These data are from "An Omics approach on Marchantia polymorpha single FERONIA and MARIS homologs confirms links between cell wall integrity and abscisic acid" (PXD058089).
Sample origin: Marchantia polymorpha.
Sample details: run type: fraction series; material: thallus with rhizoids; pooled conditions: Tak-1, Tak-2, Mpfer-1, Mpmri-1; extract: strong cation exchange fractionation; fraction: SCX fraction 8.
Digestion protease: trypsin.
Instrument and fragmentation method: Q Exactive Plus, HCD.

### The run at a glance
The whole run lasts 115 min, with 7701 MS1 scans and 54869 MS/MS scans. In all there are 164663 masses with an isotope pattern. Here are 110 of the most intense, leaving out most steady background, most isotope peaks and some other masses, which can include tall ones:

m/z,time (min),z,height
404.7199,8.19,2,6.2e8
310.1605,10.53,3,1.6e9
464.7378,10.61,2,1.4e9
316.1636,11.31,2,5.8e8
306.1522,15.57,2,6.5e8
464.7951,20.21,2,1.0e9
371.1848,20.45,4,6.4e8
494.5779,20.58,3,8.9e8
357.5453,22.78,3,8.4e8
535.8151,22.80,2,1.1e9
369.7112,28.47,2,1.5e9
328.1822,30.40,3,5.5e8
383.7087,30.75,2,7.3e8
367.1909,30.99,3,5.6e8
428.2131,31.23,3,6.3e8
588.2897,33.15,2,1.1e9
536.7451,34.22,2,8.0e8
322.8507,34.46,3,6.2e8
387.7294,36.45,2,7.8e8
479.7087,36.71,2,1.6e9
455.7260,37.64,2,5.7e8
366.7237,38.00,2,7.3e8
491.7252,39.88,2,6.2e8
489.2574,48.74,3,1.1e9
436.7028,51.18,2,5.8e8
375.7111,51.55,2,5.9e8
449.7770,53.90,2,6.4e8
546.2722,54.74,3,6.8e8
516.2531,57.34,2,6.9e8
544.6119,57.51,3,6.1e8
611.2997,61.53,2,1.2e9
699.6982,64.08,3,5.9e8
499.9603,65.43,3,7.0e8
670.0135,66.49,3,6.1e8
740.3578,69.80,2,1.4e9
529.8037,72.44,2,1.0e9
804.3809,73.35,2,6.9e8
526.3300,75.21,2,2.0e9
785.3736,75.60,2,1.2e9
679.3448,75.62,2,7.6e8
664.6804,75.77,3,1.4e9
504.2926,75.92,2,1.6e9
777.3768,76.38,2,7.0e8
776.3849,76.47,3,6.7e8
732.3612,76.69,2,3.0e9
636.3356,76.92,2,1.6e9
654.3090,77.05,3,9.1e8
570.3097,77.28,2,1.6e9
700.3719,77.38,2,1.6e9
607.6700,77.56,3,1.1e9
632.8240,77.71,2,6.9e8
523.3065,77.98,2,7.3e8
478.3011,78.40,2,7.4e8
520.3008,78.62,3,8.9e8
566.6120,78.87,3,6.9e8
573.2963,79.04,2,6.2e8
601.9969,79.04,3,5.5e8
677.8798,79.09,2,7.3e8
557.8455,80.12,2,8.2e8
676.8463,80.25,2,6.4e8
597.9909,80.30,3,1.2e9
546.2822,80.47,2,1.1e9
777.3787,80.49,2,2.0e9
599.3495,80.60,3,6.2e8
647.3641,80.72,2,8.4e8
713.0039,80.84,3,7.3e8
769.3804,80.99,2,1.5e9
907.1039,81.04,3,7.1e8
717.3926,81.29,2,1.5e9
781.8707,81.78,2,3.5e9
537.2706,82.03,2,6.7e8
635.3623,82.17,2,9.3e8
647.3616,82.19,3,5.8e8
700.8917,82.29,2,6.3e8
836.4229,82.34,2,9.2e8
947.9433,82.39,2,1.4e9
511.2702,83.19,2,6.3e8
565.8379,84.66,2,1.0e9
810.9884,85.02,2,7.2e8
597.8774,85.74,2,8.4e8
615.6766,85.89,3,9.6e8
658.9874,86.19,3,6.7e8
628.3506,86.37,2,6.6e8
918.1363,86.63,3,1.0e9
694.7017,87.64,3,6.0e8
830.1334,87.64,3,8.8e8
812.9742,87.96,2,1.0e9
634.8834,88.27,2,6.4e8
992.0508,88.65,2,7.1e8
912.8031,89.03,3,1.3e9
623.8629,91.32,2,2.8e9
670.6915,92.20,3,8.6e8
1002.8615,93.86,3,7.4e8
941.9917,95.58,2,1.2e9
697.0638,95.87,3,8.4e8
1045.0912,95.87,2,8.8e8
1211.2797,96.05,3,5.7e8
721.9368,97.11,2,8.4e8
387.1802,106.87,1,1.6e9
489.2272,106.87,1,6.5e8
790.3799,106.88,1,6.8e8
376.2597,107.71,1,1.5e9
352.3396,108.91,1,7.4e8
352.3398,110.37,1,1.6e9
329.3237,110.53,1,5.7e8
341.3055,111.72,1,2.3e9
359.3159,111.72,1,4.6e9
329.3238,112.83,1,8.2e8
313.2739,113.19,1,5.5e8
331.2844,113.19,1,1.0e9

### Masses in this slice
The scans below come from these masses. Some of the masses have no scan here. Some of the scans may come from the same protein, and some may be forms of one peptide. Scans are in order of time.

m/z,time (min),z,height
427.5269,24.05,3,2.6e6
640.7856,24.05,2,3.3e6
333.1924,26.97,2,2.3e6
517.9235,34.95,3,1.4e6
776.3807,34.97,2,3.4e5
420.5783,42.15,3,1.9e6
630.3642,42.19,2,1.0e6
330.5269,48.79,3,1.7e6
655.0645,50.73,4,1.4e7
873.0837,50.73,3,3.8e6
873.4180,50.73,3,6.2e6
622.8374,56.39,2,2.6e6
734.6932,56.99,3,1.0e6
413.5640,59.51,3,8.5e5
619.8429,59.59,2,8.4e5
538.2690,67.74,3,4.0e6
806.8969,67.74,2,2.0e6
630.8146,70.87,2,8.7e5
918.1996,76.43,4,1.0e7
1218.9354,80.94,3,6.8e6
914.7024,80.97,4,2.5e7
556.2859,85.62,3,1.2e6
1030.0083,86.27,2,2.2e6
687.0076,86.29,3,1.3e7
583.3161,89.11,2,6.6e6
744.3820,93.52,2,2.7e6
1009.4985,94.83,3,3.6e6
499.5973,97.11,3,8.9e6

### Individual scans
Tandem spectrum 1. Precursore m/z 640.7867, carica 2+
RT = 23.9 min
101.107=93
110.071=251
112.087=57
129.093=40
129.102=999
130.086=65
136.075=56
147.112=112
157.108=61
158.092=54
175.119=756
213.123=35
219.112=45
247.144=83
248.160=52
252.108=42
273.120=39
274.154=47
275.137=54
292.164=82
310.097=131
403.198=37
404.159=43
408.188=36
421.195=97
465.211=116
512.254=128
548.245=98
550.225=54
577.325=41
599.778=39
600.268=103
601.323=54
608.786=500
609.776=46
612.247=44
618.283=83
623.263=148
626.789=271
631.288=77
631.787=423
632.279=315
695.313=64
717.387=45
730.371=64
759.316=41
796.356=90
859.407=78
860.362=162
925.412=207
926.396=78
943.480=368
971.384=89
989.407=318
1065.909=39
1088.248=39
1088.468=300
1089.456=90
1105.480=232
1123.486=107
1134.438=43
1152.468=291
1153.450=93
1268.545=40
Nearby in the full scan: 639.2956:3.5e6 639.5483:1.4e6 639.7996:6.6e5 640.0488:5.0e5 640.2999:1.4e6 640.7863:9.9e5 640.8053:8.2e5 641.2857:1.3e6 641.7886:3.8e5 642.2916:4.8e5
Interpretation: KYETFM(+15.99)GC(+57.02)TK - 99%
Protein: Proteasome subunit alpha type (AXG93_138s1220, A0A176VNJ1)
Peak annotations:
- a(1), 101.11
- y(1)-H2O, 129.10
- y(1)-NH3, 130.09
- Imm-Y, 136.08
- y(1), 147.11
- y(2), 248.16
- b(2)-H2O, 274.15
- b(2)-NH3, 275.14
- b(2), 292.16
- b(3)-H2O, 403.20
- y(3), 408.19
- y(4), 465.21
- y(5)-CH4SO, 548.25
- precursor-CH4SO++, 608.79
- y(5), 612.25
- y(6)-CH4SO, 695.31
- y(6), 759.32
- y(7), 860.36
- y(8)-H2O, 971.38
- y(8), 989.41
- y(9)-CH4SO, 1088.47
- y(9), 1152.47

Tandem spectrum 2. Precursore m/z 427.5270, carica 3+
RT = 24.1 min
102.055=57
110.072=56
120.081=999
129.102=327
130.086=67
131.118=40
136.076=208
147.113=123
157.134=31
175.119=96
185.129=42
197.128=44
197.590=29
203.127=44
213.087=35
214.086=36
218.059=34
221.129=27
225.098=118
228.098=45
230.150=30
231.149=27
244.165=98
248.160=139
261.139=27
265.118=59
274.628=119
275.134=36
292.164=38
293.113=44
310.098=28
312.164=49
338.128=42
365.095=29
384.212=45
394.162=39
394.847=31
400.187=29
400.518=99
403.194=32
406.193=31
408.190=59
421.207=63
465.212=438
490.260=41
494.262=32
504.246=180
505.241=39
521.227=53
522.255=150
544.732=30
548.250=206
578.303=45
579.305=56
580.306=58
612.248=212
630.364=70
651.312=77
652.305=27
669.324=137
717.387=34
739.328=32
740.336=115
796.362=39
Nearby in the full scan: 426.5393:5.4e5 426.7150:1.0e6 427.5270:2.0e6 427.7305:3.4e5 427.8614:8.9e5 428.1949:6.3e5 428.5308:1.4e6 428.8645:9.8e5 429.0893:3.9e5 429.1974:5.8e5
Same neutral mass as scan 1, in a different charge state and at about the same time. Shared peaks include that scan's b(2), y(1), y(2), y(3), y(4) and y(5).
Interpretation: KYETFM(+15.99)GC(+57.02)TK - 99%
Protein: Proteasome subunit alpha type (AXG93_138s1220, A0A176VNJ1)
Peak annotations:
- Imm-E, 102.06
- Imm-F, 120.08
- y(1)-H2O, 129.10
- y(1)-NH3, 130.09
- Imm-Y, 136.08
- y(1), 147.11
- int GC(+57.02), 218.06
- y(2)-H2O, 230.15
- y(2), 248.16
- int YE-CO, 265.12
- b(2), 292.16
- int YE, 293.11
- int M(+15.99)GC(+57.02), 365.10
- int YET, 394.16
- b(3)-H2O, 403.19
- precursor-CH4SO+++, 406.19
- y(3), 408.19
- b(3), 421.21
- y(4), 465.21
- a(4), 494.26
- b(4)-H2O, 504.25
- b(4), 522.26
- y(5)-CH4SO, 548.25
- y(5), 612.25
- b(5)-H2O, 651.31
- b(5), 669.32
- y(7)-CH4SO, 796.36

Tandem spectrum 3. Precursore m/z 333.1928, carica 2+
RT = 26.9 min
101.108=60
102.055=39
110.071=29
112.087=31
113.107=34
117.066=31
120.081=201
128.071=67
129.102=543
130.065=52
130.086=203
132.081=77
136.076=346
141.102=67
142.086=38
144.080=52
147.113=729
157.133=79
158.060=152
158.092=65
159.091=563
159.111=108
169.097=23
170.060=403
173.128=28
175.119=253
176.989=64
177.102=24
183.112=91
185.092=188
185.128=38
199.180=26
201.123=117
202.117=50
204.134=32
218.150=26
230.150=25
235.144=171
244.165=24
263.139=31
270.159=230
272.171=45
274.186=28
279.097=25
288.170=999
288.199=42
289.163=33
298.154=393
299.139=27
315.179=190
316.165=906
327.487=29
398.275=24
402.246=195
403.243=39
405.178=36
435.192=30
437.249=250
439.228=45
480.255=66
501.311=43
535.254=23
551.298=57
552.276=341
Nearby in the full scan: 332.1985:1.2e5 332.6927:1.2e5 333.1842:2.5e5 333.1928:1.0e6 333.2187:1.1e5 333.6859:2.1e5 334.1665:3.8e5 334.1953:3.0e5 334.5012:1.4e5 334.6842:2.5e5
Interpretation: no confident match

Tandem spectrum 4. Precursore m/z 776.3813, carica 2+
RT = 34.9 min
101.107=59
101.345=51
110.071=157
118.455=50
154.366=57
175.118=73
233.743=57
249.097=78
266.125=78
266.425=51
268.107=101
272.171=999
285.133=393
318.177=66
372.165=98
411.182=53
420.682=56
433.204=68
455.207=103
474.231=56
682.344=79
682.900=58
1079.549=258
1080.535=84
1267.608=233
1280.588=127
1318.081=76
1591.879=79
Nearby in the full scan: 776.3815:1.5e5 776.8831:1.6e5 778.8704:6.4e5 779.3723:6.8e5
Interpretation: FHSTPASAAPTPDPR - 90%
Protein: 4Fe-4S ferredoxin-type domain-containing protein (AXG93_496s1130, A0A176VQ89)
Peak annotations:
- Imm-H, 110.07
- y(1), 175.12
- y(2), 272.17
- b(2), 285.13
- b(3), 372.17
- b(4)-H2O, 455.21
- y(6), 682.34
- y(11), 1079.55
- b(13), 1280.59

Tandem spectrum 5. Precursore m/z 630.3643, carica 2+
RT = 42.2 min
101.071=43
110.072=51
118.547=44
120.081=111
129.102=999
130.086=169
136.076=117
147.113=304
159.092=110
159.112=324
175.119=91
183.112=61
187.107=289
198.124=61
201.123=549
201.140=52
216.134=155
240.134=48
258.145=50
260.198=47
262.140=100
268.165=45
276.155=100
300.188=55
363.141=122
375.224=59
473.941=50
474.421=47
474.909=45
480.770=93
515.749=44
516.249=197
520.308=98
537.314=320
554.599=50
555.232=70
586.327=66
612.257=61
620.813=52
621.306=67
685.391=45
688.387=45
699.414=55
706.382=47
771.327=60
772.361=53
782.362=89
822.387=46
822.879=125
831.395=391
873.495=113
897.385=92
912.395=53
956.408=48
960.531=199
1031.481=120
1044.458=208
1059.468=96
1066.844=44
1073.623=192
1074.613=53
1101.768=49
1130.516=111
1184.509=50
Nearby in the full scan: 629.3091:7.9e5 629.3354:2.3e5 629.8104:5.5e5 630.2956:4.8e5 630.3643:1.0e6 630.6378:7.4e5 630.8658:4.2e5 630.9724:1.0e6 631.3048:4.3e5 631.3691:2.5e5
Interpretation: SVLSGKDVVVEK - 99%
Protein: Activator of Hsp90 ATPase AHSA1-like N-terminal domain-containing protein (AXG93_4022s1090, A0A176VZB0)
Peak annotations:
- y(1)-H2O, 129.10
- y(1)-NH3, 130.09
- y(1), 147.11
- a(2), 159.11
- b(2), 187.11
- y(2)-H2O, 258.15
- y(2), 276.16
- b(3), 300.19
- y(3), 375.22
- y(9)++, 480.77
- y(10)++, 537.31
- y(6), 688.39
- y(8), 873.50
- y(9), 960.53
- y(10), 1073.62

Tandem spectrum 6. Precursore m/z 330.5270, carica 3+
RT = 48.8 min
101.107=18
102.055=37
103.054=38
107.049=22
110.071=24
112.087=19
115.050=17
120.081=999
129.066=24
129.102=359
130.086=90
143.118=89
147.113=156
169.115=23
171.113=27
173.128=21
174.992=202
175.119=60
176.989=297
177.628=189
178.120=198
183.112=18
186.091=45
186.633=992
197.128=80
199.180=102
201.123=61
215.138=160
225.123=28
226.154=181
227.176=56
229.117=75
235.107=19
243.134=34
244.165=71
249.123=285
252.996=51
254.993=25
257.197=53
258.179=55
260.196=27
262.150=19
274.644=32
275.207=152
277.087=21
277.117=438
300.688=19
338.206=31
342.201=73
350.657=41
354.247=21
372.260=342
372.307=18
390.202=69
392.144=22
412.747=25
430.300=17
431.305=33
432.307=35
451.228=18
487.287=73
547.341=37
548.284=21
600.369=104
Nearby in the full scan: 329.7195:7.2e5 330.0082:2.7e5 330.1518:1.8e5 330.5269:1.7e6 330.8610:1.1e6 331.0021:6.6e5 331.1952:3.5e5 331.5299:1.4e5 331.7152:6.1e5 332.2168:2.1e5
Interpretation: FEILDPKK - 99%
Protein: Proteasome subunit alpha type (AXG93_138s1220, A0A176VNJ1)
Peak annotations:
- Imm-K, 101.11
- Imm-E, 102.06
- Imm-F, 120.08
- y(1)-H2O, 129.10
- y(1)-NH3, 130.09
- y(1), 147.11
- y(3)-NH3++, 178.12
- y(3)++, 186.63
- int IL-CO, 199.18
- int LD-CO, 201.12
- int EI-CO, 215.14
- int EI-H2O, 225.12
- int PK, 226.15
- int IL, 227.18
- int LD, 229.12
- int EI, 243.13
- a(2), 249.12
- y(2)-H2O, 257.20
- y(2)-NH3, 258.18
- y(2), 275.21
- b(2), 277.12
- y(5)++, 300.69
- int ILD, 342.20
- y(3)-H2O, 354.25
- y(3), 372.26
- b(3), 390.20
- y(7)-H2O++, 412.75
- y(4), 487.29
- y(5), 600.37

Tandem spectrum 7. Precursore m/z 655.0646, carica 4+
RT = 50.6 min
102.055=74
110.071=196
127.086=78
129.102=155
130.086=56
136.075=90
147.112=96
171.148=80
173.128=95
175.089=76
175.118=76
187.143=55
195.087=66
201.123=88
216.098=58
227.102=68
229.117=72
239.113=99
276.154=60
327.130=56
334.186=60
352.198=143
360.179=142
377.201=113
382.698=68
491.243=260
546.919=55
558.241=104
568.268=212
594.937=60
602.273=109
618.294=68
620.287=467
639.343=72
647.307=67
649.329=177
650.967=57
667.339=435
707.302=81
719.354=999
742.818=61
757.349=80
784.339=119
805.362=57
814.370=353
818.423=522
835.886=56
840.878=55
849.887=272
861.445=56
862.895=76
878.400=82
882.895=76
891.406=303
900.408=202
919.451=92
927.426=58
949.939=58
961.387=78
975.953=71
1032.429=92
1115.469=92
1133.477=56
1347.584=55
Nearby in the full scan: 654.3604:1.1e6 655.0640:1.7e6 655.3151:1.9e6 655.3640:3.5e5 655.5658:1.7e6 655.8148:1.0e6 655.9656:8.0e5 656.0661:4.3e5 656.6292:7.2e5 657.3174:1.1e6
Interpretation: LTHTDVPEEDRYGNATVVENTEK - 99%
Protein: Activator of Hsp90 ATPase AHSA1-like N-terminal domain-containing protein (AXG93_4022s1090, A0A176VZB0)
Peak annotations:
- Imm-E, 102.06
- Imm-H, 110.07
- y(1)-H2O, 129.10
- y(1)-NH3, 130.09
- Imm-Y, 136.08
- y(1), 147.11
- int TV-CO, 173.13
- a(2), 187.14
- int TV, 201.12
- int NT, 216.10
- int PE, 227.10
- int VE, 229.12
- int TH, 239.11
- y(2), 276.15
- b(3)-H2O, 334.19
- b(3), 352.20
- y(6)++, 360.18
- y(3), 377.20
- b(7)++, 382.70
- y(4), 491.24
- b(5), 568.27
- y(5)-H2O, 602.27
- y(5), 620.29
- a(6), 639.34
- b(11)++, 647.31
- b(6)-H2O, 649.33
- y(17)+++, 650.97
- b(6), 667.34
- y(6), 719.35
- b(13)++, 757.35
- b(14)-H2O++, 805.36
- b(14)++, 814.37
- y(7), 818.42
- b(15)-H2O++, 840.88
- b(15)++, 849.89
- y(15)++, 862.90
- b(16)-H2O++, 891.41
- b(16)++, 900.41
- y(16)++, 927.43
- b(17)++, 949.94
- y(17)++, 975.95

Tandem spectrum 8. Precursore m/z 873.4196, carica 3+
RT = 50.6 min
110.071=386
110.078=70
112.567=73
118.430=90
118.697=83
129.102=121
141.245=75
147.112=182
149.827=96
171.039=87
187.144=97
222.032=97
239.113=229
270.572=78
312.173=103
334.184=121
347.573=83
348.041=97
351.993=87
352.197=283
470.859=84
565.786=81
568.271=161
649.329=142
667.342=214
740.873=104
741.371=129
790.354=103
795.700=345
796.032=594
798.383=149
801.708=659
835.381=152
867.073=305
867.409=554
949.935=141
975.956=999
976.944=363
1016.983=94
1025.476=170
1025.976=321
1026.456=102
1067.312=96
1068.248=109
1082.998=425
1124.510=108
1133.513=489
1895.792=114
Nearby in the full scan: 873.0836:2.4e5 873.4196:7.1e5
Interpretation: LTHTDVPEEDRYGNATVVENTEK with an M+1 precursor - 90%
Protein: Activator of Hsp90 ATPase AHSA1-like N-terminal domain-containing protein (AXG93_4022s1090, A0A176VZB0)
Peak annotations:
- Imm-H, 110.07
- y(1)-H2O, 129.10
- y(1), 147.11
- a(2), 187.14
- int TH, 239.11
- b(3)-H2O, 334.18
- b(3), 352.20
- b(5), 568.27
- b(6)-H2O, 649.33
- b(6), 667.34
- y(13)++, 740.87
- y(13)++ isotope, 741.37
- y(14)++, 798.38
- y(21)+++, 801.71
- y(22)+++, 835.38
- precursor-H2O+++, 867.07
- precursor-NH3+++, 867.41
- b(17)++, 949.94
- y(17)++, 975.96
- y(18)-NH3++, 1016.98
- y(18)++, 1025.48
- y(18)++ isotope, 1025.98
- y(19)++, 1083.00
- y(20)-H2O++, 1124.51
- y(20)++, 1133.51

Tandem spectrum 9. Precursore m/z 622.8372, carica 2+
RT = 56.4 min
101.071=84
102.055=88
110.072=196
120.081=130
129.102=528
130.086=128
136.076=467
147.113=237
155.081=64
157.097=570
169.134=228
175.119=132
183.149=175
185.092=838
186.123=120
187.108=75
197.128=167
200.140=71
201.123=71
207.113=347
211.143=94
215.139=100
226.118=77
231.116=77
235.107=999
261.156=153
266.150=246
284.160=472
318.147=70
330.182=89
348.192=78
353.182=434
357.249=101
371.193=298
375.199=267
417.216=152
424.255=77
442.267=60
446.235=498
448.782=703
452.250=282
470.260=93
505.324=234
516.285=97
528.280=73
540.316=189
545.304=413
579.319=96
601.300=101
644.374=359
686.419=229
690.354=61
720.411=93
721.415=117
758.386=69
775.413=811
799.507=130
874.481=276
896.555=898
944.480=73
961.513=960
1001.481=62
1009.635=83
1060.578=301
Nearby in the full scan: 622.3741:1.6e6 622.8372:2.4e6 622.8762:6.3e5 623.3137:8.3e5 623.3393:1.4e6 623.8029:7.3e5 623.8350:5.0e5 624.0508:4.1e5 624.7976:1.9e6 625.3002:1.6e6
Interpretation: SPVSVMVVANNK - 99%
Protein: Uncharacterized protein (AXG93_4804s1090, A0A176VM50)
Peak annotations:
- y(1)-H2O, 129.10
- y(1)-NH3, 130.09
- y(1), 147.11
- a(2), 157.10
- int PV-CO, 169.13
- b(2), 185.09
- int VS, 187.11
- int PV, 197.13
- int VM, 231.12
- y(2), 261.16
- b(3)-H2O, 266.15
- b(3), 284.16
- int SVM, 318.15
- int VMV, 330.18
- b(4)-H2O, 353.18
- b(4), 371.19
- y(3), 375.20
- int VSVM, 417.22
- a(5), 442.27
- y(4), 446.24
- b(5)-H2O, 452.25
- b(5), 470.26
- y(5)-NH3, 528.28
- y(5), 545.30
- y(11)++, 579.32
- b(6), 601.30
- y(6), 644.37
- y(7)-NH3, 758.39
- y(7), 775.41
- y(8), 874.48
- y(9)-NH3, 944.48
- y(9), 961.51
- y(10), 1060.58
Probably co-isolated: YALPISNKPIK (2+, m/z 622.37): b(2) 235.11, b(3) 348.19, y(3) 357.25, y(6) 686.42, y(7) 799.51, y(8) 896.56, y(9) 1009.64

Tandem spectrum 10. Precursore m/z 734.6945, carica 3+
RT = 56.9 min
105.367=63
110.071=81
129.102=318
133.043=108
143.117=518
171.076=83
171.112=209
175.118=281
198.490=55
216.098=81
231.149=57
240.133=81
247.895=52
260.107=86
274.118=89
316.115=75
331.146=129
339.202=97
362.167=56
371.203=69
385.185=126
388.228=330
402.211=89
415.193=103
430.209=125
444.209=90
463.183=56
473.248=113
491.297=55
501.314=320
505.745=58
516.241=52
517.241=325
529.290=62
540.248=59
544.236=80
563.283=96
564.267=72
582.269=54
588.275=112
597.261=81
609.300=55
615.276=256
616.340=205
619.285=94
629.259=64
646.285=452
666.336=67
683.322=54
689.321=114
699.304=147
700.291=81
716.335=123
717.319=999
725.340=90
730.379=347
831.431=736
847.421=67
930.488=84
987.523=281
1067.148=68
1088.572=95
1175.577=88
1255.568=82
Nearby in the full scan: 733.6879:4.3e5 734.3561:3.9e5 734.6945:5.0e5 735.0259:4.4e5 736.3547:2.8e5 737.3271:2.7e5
Interpretation: no reliable match

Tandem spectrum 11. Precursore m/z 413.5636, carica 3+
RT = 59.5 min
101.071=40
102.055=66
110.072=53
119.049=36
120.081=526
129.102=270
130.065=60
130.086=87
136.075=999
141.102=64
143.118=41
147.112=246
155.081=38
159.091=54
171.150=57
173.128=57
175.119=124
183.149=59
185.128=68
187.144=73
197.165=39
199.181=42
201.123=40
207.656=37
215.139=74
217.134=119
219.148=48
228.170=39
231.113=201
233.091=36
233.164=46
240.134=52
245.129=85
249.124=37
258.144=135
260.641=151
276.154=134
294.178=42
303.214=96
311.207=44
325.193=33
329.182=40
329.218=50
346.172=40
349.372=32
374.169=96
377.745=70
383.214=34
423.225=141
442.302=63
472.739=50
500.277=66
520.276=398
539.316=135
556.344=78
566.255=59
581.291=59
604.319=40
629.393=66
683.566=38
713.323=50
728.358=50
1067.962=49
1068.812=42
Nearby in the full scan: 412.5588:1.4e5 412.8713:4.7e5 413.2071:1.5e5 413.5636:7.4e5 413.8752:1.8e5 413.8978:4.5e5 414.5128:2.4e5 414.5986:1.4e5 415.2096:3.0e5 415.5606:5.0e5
Interpretation: KVTINYPFEK - 99%
Protein: 4Fe-4S ferredoxin-type domain-containing protein (AXG93_496s1130, A0A176VQ89)
Peak annotations:
- Imm-E, 102.06
- Imm-F, 120.08
- y(1)-H2O, 129.10
- y(1)-NH3, 130.09
- Imm-Y, 136.08
- y(1), 147.11
- int VT-CO, 173.13
- int TI-CO, 187.14
- int VT, 201.12
- int TI, 215.14
- int PF-CO, 217.13
- b(2), 228.17
- int PF, 245.13
- y(2)-H2O, 258.14
- y(4)++, 260.64
- y(2), 276.15
- b(3)-H2O, 311.21
- int TIN, 329.18
- b(3), 329.22
- int PFE, 374.17
- y(3), 423.23
- b(4), 442.30
- y(4), 520.28
- b(5)-NH3, 539.32
- b(5), 556.34

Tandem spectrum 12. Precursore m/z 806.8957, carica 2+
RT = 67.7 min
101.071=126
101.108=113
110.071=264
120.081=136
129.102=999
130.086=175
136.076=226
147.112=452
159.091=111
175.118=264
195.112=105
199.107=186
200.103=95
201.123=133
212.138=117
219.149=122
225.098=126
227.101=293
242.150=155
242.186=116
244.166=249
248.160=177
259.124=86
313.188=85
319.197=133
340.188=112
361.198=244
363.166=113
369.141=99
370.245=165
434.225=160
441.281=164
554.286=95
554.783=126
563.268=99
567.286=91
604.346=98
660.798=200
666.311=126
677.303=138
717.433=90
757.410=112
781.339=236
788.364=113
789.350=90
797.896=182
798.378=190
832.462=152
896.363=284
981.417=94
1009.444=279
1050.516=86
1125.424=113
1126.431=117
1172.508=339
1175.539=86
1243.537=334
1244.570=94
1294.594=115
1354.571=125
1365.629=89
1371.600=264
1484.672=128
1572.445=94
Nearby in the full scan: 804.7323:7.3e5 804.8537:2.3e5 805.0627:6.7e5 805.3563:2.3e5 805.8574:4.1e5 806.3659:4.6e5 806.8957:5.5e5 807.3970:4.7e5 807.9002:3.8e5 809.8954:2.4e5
Interpretation: KLQAYIDSMEDATK - 99%
Protein: Proteasome subunit alpha type (AXG93_138s1220, A0A176VNJ1)
Peak annotations:
- Imm-Q, 101.07
- a(1), 101.11
- y(1)-H2O, 129.10
- y(1)-NH3, 130.09
- Imm-Y, 136.08
- y(1), 147.11
- int QA, 200.10
- int LQ, 242.15
- b(2), 242.19
- y(2), 248.16
- int LQA, 313.19
- y(3), 319.20
- int QAY, 363.17
- b(3), 370.25
- y(4), 434.23
- b(4), 441.28
- y(5), 563.27
- b(5), 604.35
- y(12)-H2O++, 677.30
- b(6), 717.43
- y(7), 781.34
- precursor-H2O++, 797.90
- precursor-NH3++, 798.38
- b(7), 832.46
- y(8), 896.36
- y(9), 1009.44
- b(9), 1050.52
- y(10), 1172.51
- y(11), 1243.54
- b(11), 1294.59
- y(12)-NH3, 1354.57
- b(12), 1365.63
- y(12), 1371.60
- y(13), 1484.67

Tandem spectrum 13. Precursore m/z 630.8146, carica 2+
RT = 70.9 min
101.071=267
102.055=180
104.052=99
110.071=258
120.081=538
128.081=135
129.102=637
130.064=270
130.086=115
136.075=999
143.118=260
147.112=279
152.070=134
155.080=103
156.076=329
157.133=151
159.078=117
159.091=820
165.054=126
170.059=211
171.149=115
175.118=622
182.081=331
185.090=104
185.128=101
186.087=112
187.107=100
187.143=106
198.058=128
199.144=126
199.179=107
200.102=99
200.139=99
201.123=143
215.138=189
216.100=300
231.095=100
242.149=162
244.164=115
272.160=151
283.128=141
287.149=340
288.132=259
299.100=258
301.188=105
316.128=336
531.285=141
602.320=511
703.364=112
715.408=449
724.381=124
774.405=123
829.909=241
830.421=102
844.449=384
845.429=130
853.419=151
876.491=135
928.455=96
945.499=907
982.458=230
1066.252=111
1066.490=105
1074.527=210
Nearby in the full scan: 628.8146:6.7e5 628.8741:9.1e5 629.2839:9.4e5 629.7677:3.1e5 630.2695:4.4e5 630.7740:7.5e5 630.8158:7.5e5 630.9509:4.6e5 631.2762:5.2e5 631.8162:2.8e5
Interpretation: WETEIAENLR - 99%
Protein: 4Fe-4S ferredoxin-type domain-containing protein (AXG93_496s1130, A0A176VQ89)
Peak annotations:
- Imm-E, 102.06
- Imm-W, 159.09
- y(1), 175.12
- a(2), 288.13
- b(2), 316.13
- y(4), 531.29
- y(5), 602.32
- y(6), 715.41
- y(7), 844.45
- y(8)-NH3, 928.46
- y(8), 945.50
- y(9), 1074.53

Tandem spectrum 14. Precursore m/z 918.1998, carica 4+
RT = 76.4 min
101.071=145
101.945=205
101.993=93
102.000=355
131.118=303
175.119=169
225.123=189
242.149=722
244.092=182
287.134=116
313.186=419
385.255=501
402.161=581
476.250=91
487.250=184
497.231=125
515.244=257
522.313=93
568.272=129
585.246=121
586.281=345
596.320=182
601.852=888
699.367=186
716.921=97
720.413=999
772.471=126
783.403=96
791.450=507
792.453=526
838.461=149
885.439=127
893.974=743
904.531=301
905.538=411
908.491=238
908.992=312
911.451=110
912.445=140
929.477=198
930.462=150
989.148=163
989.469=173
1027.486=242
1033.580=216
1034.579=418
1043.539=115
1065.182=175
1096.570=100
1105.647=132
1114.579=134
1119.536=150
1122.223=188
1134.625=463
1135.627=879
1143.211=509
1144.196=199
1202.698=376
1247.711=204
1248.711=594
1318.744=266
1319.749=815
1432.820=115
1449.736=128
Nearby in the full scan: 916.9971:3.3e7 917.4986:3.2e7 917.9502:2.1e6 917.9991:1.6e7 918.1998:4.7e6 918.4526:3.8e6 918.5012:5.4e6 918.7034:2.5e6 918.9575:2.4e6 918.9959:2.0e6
Interpretation: LQAYIDSM(+15.99)EDATKEEAAPTEEQPPHVAAGALLTR with an M+1 precursor - 90%
Protein: Proteasome subunit alpha type (AXG93_138s1220, A0A176VNJ1)
Peak annotations:
- Imm-Q, 101.07
- y(1), 175.12
- b(2)-NH3, 225.12
- b(2), 242.15
- b(3), 313.19
- b(4), 476.25
- int PTEEQ, 585.25
- y(17)+++, 596.32
- y(12)++, 601.85
- y(8), 772.47
- y(17)++, 893.97
- y(28)+++, 989.15
- y(29)+++, 1027.49
- y(30)+++, 1065.18
- y(11), 1105.65
- y(31)+++, 1119.54
- y(32)+++, 1143.21
- y(12), 1202.70

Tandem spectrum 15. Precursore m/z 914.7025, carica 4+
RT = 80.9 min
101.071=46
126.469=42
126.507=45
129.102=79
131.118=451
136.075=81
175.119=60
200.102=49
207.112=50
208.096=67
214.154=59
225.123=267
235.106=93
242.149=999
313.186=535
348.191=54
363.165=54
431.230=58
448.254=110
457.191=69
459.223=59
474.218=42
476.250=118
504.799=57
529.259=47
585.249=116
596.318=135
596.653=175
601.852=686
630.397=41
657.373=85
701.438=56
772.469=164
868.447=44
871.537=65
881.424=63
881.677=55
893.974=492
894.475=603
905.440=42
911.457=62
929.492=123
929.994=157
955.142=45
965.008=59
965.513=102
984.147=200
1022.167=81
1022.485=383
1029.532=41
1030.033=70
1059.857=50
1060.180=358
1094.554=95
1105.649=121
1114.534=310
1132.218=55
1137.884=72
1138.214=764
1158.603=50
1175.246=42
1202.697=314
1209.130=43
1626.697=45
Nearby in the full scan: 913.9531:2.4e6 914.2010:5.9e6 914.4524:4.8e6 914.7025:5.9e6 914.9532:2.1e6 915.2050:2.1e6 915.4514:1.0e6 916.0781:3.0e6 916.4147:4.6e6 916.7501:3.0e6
Interpretation: LQAYIDSMEDATKEEAAPTEEQPPHVAAGALLTR with an M+3 precursor - 90%
Protein: Proteasome subunit alpha type (AXG93_138s1220, A0A176VNJ1)
Peak annotations:
- Imm-Q, 101.07
- Imm-Y, 136.08
- y(1), 175.12
- int QA, 200.10
- int AY-CO, 207.11
- a(2), 214.15
- b(2)-NH3, 225.12
- int AY, 235.11
- b(2), 242.15
- b(3), 313.19
- int AYI, 348.19
- int QAY, 363.17
- a(4), 448.25
- int PTEE, 457.19
- b(4)-NH3, 459.22
- b(4), 476.25
- y(10)++, 504.80
- int PTEEQ, 585.25
- y(17)+++, 596.32
- y(17)+++ isotope, 596.65
- y(12)++, 601.85
- y(6), 630.40
- y(13)-NH3++, 657.37
- y(8), 772.47
- y(9), 871.54
- y(17)++, 893.97
- y(17)++ isotope, 894.48
- y(18)++, 929.49
- y(18)++ isotope, 929.99
- y(19)++, 965.01
- y(19)++ isotope, 965.51
- y(20)++, 1029.53
- y(20)++ isotope, 1030.03
- y(30)+++, 1059.86
- y(11), 1105.65
- y(32)+++, 1137.88
- y(32)+++ isotope, 1138.21
- y(12), 1202.70

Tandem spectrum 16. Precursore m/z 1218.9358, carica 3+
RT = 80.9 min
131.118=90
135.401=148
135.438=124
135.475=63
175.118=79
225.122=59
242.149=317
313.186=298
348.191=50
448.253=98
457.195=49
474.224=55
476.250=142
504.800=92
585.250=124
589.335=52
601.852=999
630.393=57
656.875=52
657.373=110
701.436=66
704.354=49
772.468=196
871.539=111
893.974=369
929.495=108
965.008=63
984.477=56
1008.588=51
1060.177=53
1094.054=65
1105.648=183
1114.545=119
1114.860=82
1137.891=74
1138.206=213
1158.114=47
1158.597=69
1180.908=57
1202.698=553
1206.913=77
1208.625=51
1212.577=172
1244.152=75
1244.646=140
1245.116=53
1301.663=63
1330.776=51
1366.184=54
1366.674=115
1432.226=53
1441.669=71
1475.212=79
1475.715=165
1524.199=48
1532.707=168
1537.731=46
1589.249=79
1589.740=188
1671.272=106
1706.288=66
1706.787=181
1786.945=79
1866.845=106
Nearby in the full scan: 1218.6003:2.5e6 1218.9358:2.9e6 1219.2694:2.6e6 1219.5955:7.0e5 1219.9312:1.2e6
Interpretation: LQAYIDSMEDATKEEAAPTEEQPPHVAAGALLTR with an M+2 precursor - 99%
Protein: Proteasome subunit alpha type (AXG93_138s1220, A0A176VNJ1)
Peak annotations:
- y(1), 175.12
- b(2)-NH3, 225.12
- b(2), 242.15
- b(3), 313.19
- int AYI, 348.19
- a(4), 448.25
- int PTEE, 457.20
- b(4), 476.25
- y(10)++, 504.80
- int PTEEQ, 585.25
- b(5), 589.34
- y(12)++, 601.85
- y(6), 630.39
- y(13)-H2O++, 656.88
- y(13)-NH3++, 657.37
- y(7), 701.44
- b(6), 704.35
- y(8), 772.47
- y(9), 871.54
- y(17)++, 893.97
- y(18)++, 929.50
- y(19)++, 965.01
- y(10), 1008.59
- y(21)++, 1094.05
- y(11), 1105.65
- y(22)++, 1158.11
- y(12), 1202.70
- y(23)++, 1208.63
- precursor-NH3+++, 1212.58
- y(24)++, 1244.15
- y(24)++ isotope, 1244.65
- y(25)++, 1301.66
- y(26)++, 1366.18
- y(28)++, 1475.21
- y(28)++ isotope, 1475.72
- y(29)-NH3++, 1524.20
- y(17), 1786.95
- b(17), 1866.85

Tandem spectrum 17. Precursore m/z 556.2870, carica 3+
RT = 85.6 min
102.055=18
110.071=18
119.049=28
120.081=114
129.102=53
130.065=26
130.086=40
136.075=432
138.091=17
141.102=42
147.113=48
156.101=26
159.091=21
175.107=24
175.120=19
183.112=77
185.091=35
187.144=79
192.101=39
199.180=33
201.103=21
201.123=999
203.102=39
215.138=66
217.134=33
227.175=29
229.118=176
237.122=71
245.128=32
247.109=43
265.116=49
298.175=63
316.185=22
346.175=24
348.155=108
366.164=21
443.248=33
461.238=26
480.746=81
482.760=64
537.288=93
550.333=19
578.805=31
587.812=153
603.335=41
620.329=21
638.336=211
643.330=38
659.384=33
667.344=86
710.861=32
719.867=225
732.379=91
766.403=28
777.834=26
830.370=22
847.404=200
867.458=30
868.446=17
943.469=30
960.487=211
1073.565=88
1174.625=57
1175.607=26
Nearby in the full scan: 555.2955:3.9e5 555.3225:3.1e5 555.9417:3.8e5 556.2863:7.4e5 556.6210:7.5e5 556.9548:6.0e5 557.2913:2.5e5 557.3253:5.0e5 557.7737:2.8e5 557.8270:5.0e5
Interpretation: DLYTTLLDENRWK - 99%
Protein: Activator of Hsp90 ATPase AHSA1-like N-terminal domain-containing protein (AXG93_4022s1090, A0A176VZB0)
Peak annotations:
- Imm-E, 102.06
- y(1)-H2O, 129.10
- y(1)-NH3, 130.09
- Imm-Y, 136.08
- y(1), 147.11
- Imm-W, 159.09
- int TT-CO, 175.11
- int TT-H2O, 185.09
- int TL-CO, 187.14
- int LL-CO, 199.18
- a(2), 201.12
- int TT, 203.10
- int TL, 215.14
- int LL, 227.18
- b(2), 229.12
- int YT-CO, 237.12
- int YT-H2O, 247.11
- int YT, 265.12
- int TTL-H2O, 298.18
- int TTL, 316.19
- int YTT-H2O, 348.16
- int YTT, 366.16
- int TLLD, 443.25
- y(7)++, 480.75
- y(8)++, 537.29
- y(9)-H2O++, 578.81
- y(9)++, 587.81
- y(4), 603.34
- y(10)++, 638.34
- y(11)-H2O++, 710.86
- y(11)++, 719.87
- y(5), 732.38
- y(6)-NH3, 830.37
- y(6), 847.40
- y(7)-NH3, 943.47
- y(7), 960.49
- y(8), 1073.57
- y(9), 1174.63

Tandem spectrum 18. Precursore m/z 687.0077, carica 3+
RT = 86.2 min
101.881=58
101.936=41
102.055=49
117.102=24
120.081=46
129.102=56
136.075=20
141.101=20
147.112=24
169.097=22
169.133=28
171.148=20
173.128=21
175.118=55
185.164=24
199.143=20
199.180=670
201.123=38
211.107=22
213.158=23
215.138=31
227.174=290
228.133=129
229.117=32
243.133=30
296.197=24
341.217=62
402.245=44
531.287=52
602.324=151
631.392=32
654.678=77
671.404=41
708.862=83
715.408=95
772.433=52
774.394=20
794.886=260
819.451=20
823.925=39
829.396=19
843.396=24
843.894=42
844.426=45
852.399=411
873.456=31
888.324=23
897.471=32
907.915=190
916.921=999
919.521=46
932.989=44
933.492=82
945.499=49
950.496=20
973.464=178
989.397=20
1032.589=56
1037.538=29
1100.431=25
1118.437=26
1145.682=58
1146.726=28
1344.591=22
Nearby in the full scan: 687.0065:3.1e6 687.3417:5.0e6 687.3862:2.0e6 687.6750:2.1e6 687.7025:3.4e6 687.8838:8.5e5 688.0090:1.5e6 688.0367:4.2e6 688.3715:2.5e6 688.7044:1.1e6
Compared with scan 13, the neutral mass is about 798.39 Da heavier. Recurring here: that scan's y(1), y(4), y(5), y(6) and y(8).
Interpretation: LLEN(+0.98)GDRWETEIAENLR - 99%
Protein: 4Fe-4S ferredoxin-type domain-containing protein (AXG93_496s1130, A0A176VQ89)
Peak annotations:
- Imm-E, 102.06
- y(1), 175.12
- a(2), 199.18
- int LE-CO, 215.14
- b(2), 227.17
- int NL, 228.13
- int LE, 243.13
- y(3), 402.25
- y(4), 531.29
- y(5), 602.32
- y(11)++, 708.86
- y(6), 715.41
- y(13)++, 794.89
- y(14)-H2O++, 843.40
- y(14)-NH3++, 843.89
- y(14)++, 852.40
- y(15)-H2O++, 907.92
- y(15)++, 916.92
- y(8), 945.50
- y(16)++, 973.46
- b(11), 1344.59

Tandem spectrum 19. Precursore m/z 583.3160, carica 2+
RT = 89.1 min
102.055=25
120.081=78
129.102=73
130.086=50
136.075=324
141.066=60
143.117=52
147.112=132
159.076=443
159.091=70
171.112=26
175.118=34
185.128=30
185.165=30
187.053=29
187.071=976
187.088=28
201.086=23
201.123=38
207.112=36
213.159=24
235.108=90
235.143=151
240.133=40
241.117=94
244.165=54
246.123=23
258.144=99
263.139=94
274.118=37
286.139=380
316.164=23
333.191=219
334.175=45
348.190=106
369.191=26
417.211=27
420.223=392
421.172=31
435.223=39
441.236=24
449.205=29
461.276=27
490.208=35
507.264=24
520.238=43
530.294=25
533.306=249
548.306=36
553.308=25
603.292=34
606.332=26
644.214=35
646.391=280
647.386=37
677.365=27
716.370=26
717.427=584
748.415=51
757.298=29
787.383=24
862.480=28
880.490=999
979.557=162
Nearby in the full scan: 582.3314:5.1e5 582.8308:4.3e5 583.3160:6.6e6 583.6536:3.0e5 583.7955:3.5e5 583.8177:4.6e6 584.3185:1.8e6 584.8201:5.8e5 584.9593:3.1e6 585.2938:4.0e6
Interpretation: DAVYALLSWK - 99%
Protein: Uncharacterized protein (AXG93_4804s1090, A0A176VM50)
Peak annotations:
- y(1)-H2O, 129.10
- y(1)-NH3, 130.09
- Imm-Y, 136.08
- int AV-CO, 143.12
- y(1), 147.11
- a(2), 159.08
- Imm-W, 159.09
- int AV, 171.11
- int AL, 185.13
- b(2), 187.07
- int LS, 201.12
- int YA-CO, 207.11
- int YA, 235.11
- int VY-CO, 235.14
- int SW-CO, 246.12
- a(3), 258.14
- int VY, 263.14
- int SW, 274.12
- b(3), 286.14
- y(2)-NH3, 316.16
- y(2), 333.19
- int AVY, 334.18
- int YAL, 348.19
- y(3), 420.22
- b(4), 449.21
- int YALL, 461.28
- b(5), 520.24
- y(4), 533.31
- y(5), 646.39
- y(6), 717.43
- y(7)-H2O, 862.48
- y(7), 880.49
- y(8), 979.56

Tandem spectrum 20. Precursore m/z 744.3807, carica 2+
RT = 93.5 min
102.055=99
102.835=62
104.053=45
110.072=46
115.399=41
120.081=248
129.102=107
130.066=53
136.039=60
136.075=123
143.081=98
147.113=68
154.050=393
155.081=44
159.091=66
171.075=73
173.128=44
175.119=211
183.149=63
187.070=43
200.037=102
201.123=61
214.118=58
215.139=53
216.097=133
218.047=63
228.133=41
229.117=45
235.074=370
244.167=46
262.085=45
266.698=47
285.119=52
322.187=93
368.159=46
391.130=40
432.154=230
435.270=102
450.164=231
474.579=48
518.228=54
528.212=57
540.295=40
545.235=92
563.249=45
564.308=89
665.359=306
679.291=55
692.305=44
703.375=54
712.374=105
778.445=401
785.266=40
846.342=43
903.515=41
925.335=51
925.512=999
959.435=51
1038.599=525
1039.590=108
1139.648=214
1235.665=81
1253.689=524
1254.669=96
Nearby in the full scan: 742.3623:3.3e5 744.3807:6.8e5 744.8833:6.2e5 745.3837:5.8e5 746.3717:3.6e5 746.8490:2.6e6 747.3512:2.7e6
Interpretation: SM(+15.99)NTLFLTELFR - 99%
Protein: 4Fe-4S ferredoxin-type domain-containing protein (AXG93_496s1130, A0A176VQ89)
Peak annotations:
- Imm-E, 102.06
- Imm-M, 104.05
- Imm-F, 120.08
- b(2)-CH4SO, 171.08
- y(1), 175.12
- int TL, 215.14
- int NT, 216.10
- b(2), 235.07
- int M(+15.99)N, 262.09
- b(3)-CH4SO, 285.12
- y(2), 322.19
- b(4)-H2O, 432.15
- y(3), 435.27
- b(4), 450.16
- b(5)-H2O, 545.24
- b(5), 563.25
- y(4), 564.31
- y(5), 665.36
- b(6)-H2O, 692.31
- y(6), 778.45
- y(7), 925.51
- y(8), 1038.60
- y(9), 1139.65
- y(10), 1253.69

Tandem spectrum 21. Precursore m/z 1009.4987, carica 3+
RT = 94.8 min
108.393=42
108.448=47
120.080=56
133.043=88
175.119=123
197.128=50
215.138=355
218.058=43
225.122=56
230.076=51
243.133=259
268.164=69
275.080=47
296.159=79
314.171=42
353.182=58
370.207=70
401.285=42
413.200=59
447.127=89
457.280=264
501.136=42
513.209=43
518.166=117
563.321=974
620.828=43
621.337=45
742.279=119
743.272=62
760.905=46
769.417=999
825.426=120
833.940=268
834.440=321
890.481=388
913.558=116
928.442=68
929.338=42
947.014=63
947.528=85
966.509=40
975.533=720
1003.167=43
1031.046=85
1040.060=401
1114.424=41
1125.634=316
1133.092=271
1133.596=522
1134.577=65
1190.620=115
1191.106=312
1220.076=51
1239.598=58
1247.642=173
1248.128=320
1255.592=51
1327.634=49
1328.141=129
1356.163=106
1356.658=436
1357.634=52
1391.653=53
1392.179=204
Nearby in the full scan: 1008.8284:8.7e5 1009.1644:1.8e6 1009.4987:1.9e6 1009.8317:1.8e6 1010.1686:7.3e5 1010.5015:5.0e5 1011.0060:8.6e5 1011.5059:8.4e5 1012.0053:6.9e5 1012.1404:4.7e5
Interpretation: not identified

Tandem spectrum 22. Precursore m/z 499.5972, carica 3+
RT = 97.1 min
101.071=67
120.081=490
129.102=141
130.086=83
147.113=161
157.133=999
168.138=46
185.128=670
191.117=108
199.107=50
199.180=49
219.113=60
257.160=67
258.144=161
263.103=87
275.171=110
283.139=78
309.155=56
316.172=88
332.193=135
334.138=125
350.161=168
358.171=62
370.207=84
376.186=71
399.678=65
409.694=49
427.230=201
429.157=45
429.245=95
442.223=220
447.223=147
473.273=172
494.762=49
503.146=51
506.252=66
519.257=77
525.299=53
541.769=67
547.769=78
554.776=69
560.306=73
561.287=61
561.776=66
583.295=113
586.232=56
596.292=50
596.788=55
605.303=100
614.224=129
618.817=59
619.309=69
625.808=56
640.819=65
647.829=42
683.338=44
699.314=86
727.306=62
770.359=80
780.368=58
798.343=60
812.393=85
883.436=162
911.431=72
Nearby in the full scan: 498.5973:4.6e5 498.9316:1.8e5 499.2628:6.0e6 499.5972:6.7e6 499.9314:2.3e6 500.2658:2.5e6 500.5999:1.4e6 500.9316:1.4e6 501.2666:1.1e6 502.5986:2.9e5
Interpretation: IAITSGNMLYTQGK - 60%; alternatively IAITSGNMLYTGQK - 15%
The order of two neighbouring residues is in doubt.
Protein: Uncharacterized protein (AXG93_1713s1040, A0A176VQW1), if the peptide is right
Peak annotations (first sequence):
- Imm-Q, 101.07
- y(1)-H2O, 129.10
- y(1)-NH3, 130.09
- y(1), 147.11
- a(2), 157.13
- b(2), 185.13
- y(3), 332.19
- y(9)++, 506.25
- b(6)-H2O, 525.30
- y(12)-H2O++, 647.83
- y(13)-H2O++, 683.34

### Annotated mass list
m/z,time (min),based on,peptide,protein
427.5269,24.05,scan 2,KYETFM(+15.99)GC(+57.02)TK,Proteasome subunit alpha type (A0A176VNJ1)
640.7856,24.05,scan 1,KYETFM(+15.99)GC(+57.02)TK,Proteasome subunit alpha type (A0A176VNJ1)
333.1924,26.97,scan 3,no label,-
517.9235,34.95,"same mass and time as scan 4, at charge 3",FHSTPASAAPTPDPR,4Fe-4S ferredoxin-type domain-containing protein (A0A176VQ89)
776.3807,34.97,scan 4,FHSTPASAAPTPDPR,4Fe-4S ferredoxin-type domain-containing protein (A0A176VQ89)
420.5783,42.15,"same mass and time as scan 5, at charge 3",SVLSGKDVVVEK,Activator of Hsp90 ATPase AHSA1-like N-terminal domain-containing protein (A0A176VZB0)
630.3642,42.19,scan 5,SVLSGKDVVVEK,Activator of Hsp90 ATPase AHSA1-like N-terminal domain-containing protein (A0A176VZB0)
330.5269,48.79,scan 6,FEILDPKK,Proteasome subunit alpha type (A0A176VNJ1)
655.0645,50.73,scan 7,LTHTDVPEEDRYGNATVVENTEK,Activator of Hsp90 ATPase AHSA1-like N-terminal domain-containing protein (A0A176VZB0)
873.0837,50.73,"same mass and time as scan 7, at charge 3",LTHTDVPEEDRYGNATVVENTEK,Activator of Hsp90 ATPase AHSA1-like N-terminal domain-containing protein (A0A176VZB0)
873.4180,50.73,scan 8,LTHTDVPEEDRYGNATVVENTEK with an M+1 precursor,Activator of Hsp90 ATPase AHSA1-like N-terminal domain-containing protein (A0A176VZB0)
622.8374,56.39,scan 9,SPVSVMVVANNK,Uncharacterized protein (A0A176VM50)
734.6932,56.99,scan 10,no label,-
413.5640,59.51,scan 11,KVTINYPFEK,4Fe-4S ferredoxin-type domain-containing protein (A0A176VQ89)
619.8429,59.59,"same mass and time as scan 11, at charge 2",KVTINYPFEK,4Fe-4S ferredoxin-type domain-containing protein (A0A176VQ89)
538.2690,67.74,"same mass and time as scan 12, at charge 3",KLQAYIDSMEDATK,Proteasome subunit alpha type (A0A176VNJ1)
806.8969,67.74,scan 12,KLQAYIDSMEDATK,Proteasome subunit alpha type (A0A176VNJ1)
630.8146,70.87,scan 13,WETEIAENLR,4Fe-4S ferredoxin-type domain-containing protein (A0A176VQ89)
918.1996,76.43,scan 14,LQAYIDSM(+15.99)EDATKEEAAPTEEQPPHVAAGALLTR with an M+1 precursor,Proteasome subunit alpha type (A0A176VNJ1)
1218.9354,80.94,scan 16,LQAYIDSMEDATKEEAAPTEEQPPHVAAGALLTR with an M+2 precursor,Proteasome subunit alpha type (A0A176VNJ1)
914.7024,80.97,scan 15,LQAYIDSMEDATKEEAAPTEEQPPHVAAGALLTR with an M+3 precursor,Proteasome subunit alpha type (A0A176VNJ1)
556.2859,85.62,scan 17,DLYTTLLDENRWK,Activator of Hsp90 ATPase AHSA1-like N-terminal domain-containing protein (A0A176VZB0)
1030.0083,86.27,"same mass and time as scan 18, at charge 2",LLEN(+0.98)GDRWETEIAENLR,4Fe-4S ferredoxin-type domain-containing protein (A0A176VQ89)
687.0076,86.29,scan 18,LLEN(+0.98)GDRWETEIAENLR,4Fe-4S ferredoxin-type domain-containing protein (A0A176VQ89)
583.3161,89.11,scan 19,DAVYALLSWK,Uncharacterized protein (A0A176VM50)
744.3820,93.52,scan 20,SM(+15.99)NTLFLTELFR,4Fe-4S ferredoxin-type domain-containing protein (A0A176VQ89)
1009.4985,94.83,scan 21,no label,-
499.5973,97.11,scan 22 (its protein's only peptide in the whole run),IAITSGNMLYTQGK (uncertain),"Uncharacterized protein (A0A176VQW1), if the peptide is right (rests on one peptide)"

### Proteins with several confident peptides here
- Scans 1, 2, 6, 12, 14, 15 and 16: 4 peptides of Proteasome subunit alpha type (AXG93_138s1220, A0A176VNJ1). These scans cover residues 175-184 and 220-261 of its 281 residues.
- Scans 4, 11, 13, 18 and 20: 5 peptides of 4Fe-4S ferredoxin-type domain-containing protein (AXG93_496s1130, A0A176VQ89). These scans cover residues 38-52, 64-75, 88-97 and 197-213 of its 219 residues.
- Scans 5, 7, 8 and 17: 3 peptides of Activator of Hsp90 ATPase AHSA1-like N-terminal domain-containing protein (AXG93_4022s1090, A0A176VZB0). These scans cover residues 189-200, 228-240 and 310-332 of its 350 residues.
- Scans 9 and 19: 2 peptides of Uncharacterized protein (AXG93_4804s1090, A0A176VM50). These scans cover residues 95-104 and 264-275 of its 434 residues.